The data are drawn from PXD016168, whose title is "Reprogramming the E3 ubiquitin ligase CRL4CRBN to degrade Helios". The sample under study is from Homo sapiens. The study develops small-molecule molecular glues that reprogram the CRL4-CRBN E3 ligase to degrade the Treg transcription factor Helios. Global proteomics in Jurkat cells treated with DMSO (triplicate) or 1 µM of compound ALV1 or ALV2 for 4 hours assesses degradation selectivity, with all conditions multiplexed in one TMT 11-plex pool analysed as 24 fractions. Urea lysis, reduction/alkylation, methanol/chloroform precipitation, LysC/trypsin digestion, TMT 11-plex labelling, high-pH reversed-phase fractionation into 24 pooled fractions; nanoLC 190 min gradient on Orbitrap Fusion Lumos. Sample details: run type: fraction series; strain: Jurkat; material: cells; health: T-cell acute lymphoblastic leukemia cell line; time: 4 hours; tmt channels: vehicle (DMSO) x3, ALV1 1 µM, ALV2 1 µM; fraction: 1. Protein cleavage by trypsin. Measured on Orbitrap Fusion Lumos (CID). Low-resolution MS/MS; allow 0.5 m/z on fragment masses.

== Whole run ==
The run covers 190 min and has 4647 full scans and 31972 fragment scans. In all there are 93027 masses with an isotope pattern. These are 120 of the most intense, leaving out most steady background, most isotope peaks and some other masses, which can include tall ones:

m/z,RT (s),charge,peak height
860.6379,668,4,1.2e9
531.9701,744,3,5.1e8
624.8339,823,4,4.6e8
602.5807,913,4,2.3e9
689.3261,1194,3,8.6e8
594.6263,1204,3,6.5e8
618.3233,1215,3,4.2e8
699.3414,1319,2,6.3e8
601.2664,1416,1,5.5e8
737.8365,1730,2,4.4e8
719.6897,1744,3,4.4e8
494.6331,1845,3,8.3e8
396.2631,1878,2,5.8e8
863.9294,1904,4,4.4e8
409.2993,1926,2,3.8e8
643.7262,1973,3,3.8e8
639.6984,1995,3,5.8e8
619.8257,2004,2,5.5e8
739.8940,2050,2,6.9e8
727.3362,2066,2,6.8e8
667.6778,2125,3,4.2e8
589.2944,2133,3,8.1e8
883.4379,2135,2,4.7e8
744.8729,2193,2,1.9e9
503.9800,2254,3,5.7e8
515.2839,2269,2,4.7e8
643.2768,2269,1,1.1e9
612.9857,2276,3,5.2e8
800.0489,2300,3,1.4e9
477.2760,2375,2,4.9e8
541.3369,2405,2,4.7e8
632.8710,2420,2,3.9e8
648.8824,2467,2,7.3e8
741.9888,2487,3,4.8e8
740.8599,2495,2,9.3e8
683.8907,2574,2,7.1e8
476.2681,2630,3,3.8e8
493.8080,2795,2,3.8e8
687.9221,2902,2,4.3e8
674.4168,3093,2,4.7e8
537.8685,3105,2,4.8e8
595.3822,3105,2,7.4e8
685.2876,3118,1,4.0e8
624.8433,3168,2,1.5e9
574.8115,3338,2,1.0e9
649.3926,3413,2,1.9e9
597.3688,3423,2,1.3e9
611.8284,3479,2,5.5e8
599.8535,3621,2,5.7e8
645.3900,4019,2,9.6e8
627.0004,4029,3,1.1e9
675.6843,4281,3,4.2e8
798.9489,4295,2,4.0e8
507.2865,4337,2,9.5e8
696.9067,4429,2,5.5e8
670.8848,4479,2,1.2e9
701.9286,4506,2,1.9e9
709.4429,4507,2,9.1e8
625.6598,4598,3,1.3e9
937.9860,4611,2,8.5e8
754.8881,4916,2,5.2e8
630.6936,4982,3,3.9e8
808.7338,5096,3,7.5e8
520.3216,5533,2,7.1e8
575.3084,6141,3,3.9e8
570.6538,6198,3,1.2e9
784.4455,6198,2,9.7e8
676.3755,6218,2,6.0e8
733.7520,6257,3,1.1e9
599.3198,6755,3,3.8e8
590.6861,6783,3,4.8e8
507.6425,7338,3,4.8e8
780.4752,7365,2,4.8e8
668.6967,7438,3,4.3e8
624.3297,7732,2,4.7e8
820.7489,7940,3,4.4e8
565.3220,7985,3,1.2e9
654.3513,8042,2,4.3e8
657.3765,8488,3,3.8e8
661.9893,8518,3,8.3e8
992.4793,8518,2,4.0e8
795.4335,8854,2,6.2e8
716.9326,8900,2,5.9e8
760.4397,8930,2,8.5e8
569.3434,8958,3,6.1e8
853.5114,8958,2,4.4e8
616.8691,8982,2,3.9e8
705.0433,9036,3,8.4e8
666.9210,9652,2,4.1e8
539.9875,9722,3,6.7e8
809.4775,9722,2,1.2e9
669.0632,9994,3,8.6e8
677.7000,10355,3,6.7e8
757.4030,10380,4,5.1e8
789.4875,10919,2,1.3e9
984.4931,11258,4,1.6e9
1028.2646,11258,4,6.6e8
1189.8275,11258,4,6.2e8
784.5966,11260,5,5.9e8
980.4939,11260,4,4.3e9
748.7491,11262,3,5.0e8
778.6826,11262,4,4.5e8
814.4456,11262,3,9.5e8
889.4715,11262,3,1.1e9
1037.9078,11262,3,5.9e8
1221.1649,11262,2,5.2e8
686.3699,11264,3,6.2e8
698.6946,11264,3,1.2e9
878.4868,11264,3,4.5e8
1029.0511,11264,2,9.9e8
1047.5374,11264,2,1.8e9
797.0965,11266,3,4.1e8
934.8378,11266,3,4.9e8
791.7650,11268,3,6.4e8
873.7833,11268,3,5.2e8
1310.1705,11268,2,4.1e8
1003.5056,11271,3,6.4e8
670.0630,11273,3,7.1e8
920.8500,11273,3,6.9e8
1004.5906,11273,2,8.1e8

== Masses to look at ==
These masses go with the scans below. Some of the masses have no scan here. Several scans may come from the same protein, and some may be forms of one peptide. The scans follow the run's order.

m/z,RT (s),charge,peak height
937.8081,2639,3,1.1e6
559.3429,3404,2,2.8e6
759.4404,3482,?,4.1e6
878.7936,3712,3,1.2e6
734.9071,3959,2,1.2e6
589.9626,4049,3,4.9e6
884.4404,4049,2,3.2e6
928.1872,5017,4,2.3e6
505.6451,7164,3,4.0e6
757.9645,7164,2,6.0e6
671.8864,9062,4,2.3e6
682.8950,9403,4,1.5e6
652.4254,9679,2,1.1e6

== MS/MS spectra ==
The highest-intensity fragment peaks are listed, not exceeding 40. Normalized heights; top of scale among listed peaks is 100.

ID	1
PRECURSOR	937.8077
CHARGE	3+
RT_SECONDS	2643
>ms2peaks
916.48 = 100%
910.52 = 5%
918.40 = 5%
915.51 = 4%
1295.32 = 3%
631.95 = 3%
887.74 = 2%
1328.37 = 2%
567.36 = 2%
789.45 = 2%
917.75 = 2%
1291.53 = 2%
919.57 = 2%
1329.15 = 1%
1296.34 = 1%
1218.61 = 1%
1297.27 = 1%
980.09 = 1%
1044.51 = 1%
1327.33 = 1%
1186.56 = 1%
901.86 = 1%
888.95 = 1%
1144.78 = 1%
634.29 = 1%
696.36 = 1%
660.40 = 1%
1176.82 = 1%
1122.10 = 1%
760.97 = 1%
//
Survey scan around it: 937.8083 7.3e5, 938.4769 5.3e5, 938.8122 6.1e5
Possible peptides:
#1 [TMT6plex]-TETVEEPM[Oxidation]EEEEAAK[TMT6plex]EEK[TMT6plex] [90%]
Source protein: Endoplasmin (HSP90B1, P14625)
Annotation:
918.40 b6
919.57 b6 M+1

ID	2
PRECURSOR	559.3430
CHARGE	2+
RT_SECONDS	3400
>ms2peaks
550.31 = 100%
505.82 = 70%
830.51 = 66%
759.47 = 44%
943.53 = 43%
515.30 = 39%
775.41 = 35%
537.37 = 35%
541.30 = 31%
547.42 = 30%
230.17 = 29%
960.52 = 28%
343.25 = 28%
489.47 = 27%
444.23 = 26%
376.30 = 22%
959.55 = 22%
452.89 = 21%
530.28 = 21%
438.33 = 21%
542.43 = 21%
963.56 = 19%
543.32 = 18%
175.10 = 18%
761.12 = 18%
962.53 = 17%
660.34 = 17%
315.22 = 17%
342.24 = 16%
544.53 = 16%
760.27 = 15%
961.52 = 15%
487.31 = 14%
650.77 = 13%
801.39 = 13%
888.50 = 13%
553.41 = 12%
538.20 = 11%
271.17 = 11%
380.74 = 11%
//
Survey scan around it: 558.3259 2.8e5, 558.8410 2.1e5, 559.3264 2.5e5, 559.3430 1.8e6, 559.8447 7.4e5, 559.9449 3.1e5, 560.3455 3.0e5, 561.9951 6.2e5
Possible peptides:
#1 [TMT6plex]-LTDTVAIR [98%]
Source protein: Meiosis regulator and mRNA stability factor 1 (MARF1, Q9Y4F3)
Annotation:
175.10 y1
271.17 y2-17 or y5-18(2+)
315.22 a1
342.24 y3-17
343.25 b1
444.23 b2
541.30 b3-18
550.31 precursor-18(2+)
660.34 b4
759.47 b5
760.27 b5 M+1
775.41 y7
830.51 b6
943.53 b7

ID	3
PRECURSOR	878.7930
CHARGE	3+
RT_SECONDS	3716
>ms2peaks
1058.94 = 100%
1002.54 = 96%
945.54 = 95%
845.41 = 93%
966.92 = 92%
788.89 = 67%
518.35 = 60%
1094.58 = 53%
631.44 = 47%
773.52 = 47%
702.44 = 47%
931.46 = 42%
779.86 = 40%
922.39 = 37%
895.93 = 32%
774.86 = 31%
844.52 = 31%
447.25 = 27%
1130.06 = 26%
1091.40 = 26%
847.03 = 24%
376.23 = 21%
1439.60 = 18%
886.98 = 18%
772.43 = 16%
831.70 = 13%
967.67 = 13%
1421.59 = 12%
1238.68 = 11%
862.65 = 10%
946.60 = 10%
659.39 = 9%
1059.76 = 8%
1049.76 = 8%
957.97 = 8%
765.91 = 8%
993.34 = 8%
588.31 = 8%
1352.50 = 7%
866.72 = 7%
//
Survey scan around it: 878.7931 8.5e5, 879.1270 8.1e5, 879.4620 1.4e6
Possible peptides:
#1 [TMT6plex]-DSGVASTEDSSSSHITAAAIAAK[TMT6plex] [99%]
Source protein: Gephyrin (GPHN, Q9NQX3)
Annotation:
376.23 y1
447.25 y2
518.35 y3
588.31 b4
631.44 y4
659.39 b5
702.44 y5
772.43 y14(2+)
773.52 y6
779.86 b14-18(2+)
788.89 b14(2+)
844.52 y7
845.41 b15(2+)
886.98 b16-18(2+)
895.93 b16(2+)
922.39 b17-18(2+)
931.46 b17(2+)
945.54 y8
946.60 y8 M+1
957.97 b18-18(2+)
966.92 b18(2+)
993.34 b19-18(2+)
1002.54 b19(2+)
1058.94 b20(2+)
1091.40 b9
1094.58 b21(2+)
1130.06 b22(2+)
1352.50 b12
1421.59 b13-18
1439.60 b13

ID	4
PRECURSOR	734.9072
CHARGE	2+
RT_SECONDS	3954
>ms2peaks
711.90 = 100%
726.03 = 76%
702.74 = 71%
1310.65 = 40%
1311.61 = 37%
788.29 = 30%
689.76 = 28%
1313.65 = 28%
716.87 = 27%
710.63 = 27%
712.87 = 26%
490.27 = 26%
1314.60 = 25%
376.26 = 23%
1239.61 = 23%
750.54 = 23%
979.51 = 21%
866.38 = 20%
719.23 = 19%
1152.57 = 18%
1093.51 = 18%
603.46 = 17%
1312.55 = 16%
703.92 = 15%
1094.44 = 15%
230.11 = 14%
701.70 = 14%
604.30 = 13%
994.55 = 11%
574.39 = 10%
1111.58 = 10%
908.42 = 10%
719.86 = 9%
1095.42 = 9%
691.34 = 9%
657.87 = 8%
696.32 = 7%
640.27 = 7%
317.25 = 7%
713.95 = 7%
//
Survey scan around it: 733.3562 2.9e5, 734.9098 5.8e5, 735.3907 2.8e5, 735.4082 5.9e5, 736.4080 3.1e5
Possible peptides:
#1 [TMT6plex]-SGTS[Formyl]EFLNK[TMT6plex] [85%]
#2 anything else [15%]
Source protein: Endoplasmin (HSP90B1, P14625)
Annotation:
317.25 b1
376.26 y1
490.27 y2
603.46 y3
691.34 a5
719.23 b5
726.03 precursor-18(2+)
750.54 y4
866.38 b6
979.51 b7
994.55 y6
1093.51 b8
1094.44 b8 M+1
1152.57 y8

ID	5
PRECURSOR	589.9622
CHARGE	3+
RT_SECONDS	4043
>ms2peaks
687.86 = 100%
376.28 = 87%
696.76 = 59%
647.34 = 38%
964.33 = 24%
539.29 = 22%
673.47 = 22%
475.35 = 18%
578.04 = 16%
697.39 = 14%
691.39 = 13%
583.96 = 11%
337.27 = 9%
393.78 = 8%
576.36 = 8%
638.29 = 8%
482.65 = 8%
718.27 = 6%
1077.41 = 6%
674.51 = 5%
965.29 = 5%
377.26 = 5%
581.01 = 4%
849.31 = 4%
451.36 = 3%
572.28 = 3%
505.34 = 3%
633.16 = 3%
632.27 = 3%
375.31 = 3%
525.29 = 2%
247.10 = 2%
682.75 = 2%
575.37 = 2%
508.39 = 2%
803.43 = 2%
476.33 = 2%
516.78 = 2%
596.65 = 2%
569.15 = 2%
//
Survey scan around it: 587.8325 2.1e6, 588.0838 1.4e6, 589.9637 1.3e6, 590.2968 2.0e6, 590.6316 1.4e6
Possible peptides:
#1 [TMT6plex]-DDEEMDIDTVK[TMT6plex] [99%]
Source protein: Snurportin-1 (SNUPN, O95149)
Annotation:
376.28 y1
377.26 y1 M+1
393.78 y5-18(2+)
451.36 y6-18(2+)
475.35 y2
476.33 y2 M+1
482.65 b6(2+)
539.29 b7(2+)
576.36 y3
583.96 precursor-18(3+)
638.29 b9-18(2+)
647.34 b9(2+)
673.47 y4-18
674.51 y4-18 M+1
687.86 b10-18(2+)
691.39 y4
696.76 b10(2+)
718.27 b4
849.31 b5
964.33 b6
965.29 b6 M+1
1077.41 b7

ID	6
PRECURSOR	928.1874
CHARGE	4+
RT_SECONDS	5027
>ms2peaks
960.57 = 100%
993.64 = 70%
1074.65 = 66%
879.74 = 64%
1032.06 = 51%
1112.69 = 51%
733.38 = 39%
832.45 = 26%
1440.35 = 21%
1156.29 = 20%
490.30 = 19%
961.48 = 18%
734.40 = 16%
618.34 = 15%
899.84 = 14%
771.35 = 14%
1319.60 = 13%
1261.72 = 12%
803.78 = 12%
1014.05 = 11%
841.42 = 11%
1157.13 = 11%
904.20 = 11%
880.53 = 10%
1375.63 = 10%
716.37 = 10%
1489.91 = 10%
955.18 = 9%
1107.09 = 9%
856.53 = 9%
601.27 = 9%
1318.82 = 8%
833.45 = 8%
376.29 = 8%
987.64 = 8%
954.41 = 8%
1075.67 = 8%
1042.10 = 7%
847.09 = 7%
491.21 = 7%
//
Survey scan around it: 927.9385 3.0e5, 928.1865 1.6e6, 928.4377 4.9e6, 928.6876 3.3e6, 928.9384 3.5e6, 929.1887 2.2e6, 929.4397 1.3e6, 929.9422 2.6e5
Possible peptides:
#1 [TMT6plex]-REREES[Phospho]EDELEEANGNNPIDIEVDQNK[TMT6plex] [70%]
#2 anything else [30%]
Source protein: REST corepressor 1 (RCOR1, Q9UKL0), if the peptide is right
Annotation:
376.29 y1
490.30 y2
491.21 y2 M+1
601.27 y3-17
618.34 y3
716.37 y4-17
733.38 y4
734.40 y4 M+1
832.45 y5
833.45 y5 M+1
841.42 b19(3+)
847.09 b20-98(3+)
856.53 b11(2+)
879.74 b20(3+)
899.84 y14(2+)
960.57 b23-98(3+) or b22(3+)
961.48 y6
1042.10 b15(2+)
1074.65 y7
1075.67 y7 M+1
1107.09 b17-98(2+)
1156.29 b17(2+)
1318.82 b20(2+)
1440.35 b23-98(2+)

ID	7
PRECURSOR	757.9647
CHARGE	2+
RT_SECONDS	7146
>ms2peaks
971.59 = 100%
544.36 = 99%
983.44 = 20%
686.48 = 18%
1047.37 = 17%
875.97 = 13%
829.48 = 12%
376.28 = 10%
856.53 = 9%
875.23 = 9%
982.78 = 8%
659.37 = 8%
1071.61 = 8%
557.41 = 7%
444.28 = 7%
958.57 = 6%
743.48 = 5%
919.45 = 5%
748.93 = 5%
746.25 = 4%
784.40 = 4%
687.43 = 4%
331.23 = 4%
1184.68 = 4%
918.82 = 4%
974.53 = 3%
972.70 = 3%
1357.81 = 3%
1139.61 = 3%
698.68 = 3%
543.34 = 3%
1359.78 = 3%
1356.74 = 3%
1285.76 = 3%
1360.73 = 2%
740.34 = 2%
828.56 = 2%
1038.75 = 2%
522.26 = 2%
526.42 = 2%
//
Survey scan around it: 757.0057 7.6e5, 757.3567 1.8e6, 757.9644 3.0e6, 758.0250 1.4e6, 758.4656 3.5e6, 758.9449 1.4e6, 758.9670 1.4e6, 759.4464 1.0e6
Possible peptides:
#1 [TMT6plex]-TILEGIDPAK[TMT6plex] [99%]
Source protein: Isoform 2 of Ankyrin repeat and KH domain-containing protein 1 (ANKHD1, Q8IWZ3-2) (or a close relative)
Annotation:
331.23 b1
376.28 y1
444.28 b2
526.42 y3-18
544.36 y3
557.41 b3
659.37 y4
686.48 b4
687.43 b4 M+1
743.48 b5
748.93 precursor-18(2+)
828.56 a6
829.48 y6
856.53 b6
958.57 y7
971.59 b7
972.70 b7 M+1
1071.61 y8
1139.61 b9
1184.68 y9

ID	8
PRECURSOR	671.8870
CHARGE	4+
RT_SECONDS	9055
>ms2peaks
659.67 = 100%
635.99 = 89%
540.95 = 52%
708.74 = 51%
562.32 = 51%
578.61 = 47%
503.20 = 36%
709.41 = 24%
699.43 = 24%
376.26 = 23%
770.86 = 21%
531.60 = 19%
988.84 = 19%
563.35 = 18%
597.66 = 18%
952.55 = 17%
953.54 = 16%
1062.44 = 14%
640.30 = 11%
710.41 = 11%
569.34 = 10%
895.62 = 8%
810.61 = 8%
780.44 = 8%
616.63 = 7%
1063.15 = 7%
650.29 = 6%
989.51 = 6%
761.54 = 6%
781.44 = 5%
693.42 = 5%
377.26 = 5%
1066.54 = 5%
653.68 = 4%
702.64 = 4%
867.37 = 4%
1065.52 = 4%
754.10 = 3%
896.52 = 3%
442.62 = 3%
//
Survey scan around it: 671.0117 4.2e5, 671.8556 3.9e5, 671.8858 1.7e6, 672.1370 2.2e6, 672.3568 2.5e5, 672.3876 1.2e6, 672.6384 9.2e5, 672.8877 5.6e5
Possible peptides:
#1 [TMT6plex]-TK[TMT6plex]PVPLHC[Carbamidomethyl]DIIGDAFWK[TMT6plex] [99%]
Source protein: Probable tRNA(His) guanylyltransferase (THG1L, Q9NWX6)
Annotation:
376.26 y1
377.26 y1 M+1
503.20 b9(3+)
540.95 b10(3+)
562.32 y2
563.35 y2 M+1
578.61 b11(3+)
597.66 b12(3+)
616.63 b7(2+)
635.99 b13(3+)
659.67 b14(3+)
708.74 b15(3+)
709.41 y3
710.41 y3 M+1
754.10 b9(2+)
780.44 y4
781.44 y4 M+1
810.61 b10(2+)
895.62 b12(2+) or y5
952.55 y6
988.84 b14(2+)
1062.44 b15(2+)
1065.52 y7

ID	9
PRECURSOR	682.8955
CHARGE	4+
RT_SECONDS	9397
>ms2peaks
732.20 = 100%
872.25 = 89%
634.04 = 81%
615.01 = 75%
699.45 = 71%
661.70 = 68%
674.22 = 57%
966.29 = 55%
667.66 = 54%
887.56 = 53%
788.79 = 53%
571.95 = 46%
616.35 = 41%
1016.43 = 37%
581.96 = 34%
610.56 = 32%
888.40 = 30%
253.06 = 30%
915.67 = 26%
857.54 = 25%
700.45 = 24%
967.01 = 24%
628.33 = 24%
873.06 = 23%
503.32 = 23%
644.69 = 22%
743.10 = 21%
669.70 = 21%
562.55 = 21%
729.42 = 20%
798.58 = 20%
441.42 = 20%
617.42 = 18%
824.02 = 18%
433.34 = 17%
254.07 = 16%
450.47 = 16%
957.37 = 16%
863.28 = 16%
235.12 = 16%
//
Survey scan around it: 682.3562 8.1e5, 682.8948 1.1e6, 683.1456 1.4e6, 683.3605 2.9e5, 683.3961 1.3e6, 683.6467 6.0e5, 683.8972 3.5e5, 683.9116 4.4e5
Possible peptides:
#1 [TMT6plex]-ALLTAVTSPHIEIHEGTILQTVR [99%]
Source protein: Brefeldin A-inhibited guanine nucleotide-exchange protein 2 (ARFGEF2, Q9Y6D5)
Annotation:
450.47 b7(2+)
503.32 y4
571.95 b14(3+)
581.96 y15(3+)
615.01 b15(3+)
616.35 y5
617.42 y5 M+1
628.33 b4
634.04 y11(2+)
644.69 y17(3+)
667.66 b11(2+) or b17(3+)
699.45 b5
700.45 b5 M+1
729.42 y6
732.20 b12(2+)
743.10 b19(3+)
788.79 b13(2+)
798.58 b6
872.25 y15(2+)
887.56 y8
888.40 y8 M+1
915.67 y16(2+)
966.29 y17(2+)
1016.43 y9

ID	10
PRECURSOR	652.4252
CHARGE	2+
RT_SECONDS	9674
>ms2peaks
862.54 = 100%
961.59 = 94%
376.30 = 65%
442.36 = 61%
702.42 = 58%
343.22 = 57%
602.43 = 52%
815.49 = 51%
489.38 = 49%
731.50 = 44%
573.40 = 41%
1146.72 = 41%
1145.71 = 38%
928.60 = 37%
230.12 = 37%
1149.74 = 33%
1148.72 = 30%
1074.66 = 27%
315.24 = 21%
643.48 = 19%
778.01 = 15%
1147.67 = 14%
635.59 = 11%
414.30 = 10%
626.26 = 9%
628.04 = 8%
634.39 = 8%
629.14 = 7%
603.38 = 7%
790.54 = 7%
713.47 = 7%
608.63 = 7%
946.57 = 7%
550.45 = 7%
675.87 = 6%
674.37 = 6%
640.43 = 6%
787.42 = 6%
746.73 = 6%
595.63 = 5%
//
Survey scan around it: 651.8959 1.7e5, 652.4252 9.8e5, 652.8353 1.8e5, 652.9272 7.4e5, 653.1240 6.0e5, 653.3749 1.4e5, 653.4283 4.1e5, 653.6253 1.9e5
Possible peptides:
#1 [TMT6plex]-LVMEIIK[TMT6plex] [99%]
Source protein: Probable helicase senataxin (SETX, Q7Z333)
Annotation:
315.24 a1
343.22 b1
376.30 y1
414.30 a2
442.36 b2
489.38 y2
573.40 b3
602.43 y3
603.38 y3 M+1
643.48 precursor-18(2+)
674.37 a4
702.42 b4
713.47 y4-18
731.50 y4
787.42 a5
815.49 b5
862.54 y5
928.60 b6
961.59 y6

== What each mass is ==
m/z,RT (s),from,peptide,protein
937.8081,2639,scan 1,[TMT6plex]-TETVEEPM[Oxidation]EEEEAAK[TMT6plex]EEK[TMT6plex],HSP90B1
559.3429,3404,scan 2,[TMT6plex]-LTDTVAIR,MARF1
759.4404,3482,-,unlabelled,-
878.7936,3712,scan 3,[TMT6plex]-DSGVASTEDSSSSHITAAAIAAK[TMT6plex],GPHN
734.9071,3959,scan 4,[TMT6plex]-SGTS[Formyl]EFLNK[TMT6plex],HSP90B1
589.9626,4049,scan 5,[TMT6plex]-DDEEMDIDTVK[TMT6plex],SNUPN
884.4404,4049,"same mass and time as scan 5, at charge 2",[TMT6plex]-DDEEMDIDTVK[TMT6plex],SNUPN
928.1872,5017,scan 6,[TMT6plex]-REREES[Phospho]EDELEEANGNNPIDIEVDQNK[TMT6plex] (uncertain),"RCOR1, if the peptide is right"
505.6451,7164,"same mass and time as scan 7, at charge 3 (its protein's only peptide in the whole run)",[TMT6plex]-TILEGIDPAK[TMT6plex],ANKHD1 (or a close relative) (rests on one peptide)
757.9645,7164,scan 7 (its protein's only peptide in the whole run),[TMT6plex]-TILEGIDPAK[TMT6plex],ANKHD1 (or a close relative) (rests on one peptide)
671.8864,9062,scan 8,[TMT6plex]-TK[TMT6plex]PVPLHC[Carbamidomethyl]DIIGDAFWK[TMT6plex],THG1L
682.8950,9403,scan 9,[TMT6plex]-ALLTAVTSPHIEIHEGTILQTVR,ARFGEF2
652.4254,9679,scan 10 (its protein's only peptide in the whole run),[TMT6plex]-LVMEIIK[TMT6plex],SETX (rests on one peptide)

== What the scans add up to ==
- Scans 1 and 4: 2 peptides of Endoplasmin (HSP90B1, P14625). These scans cover residues 169-177 and 286-303 of its 803 residues.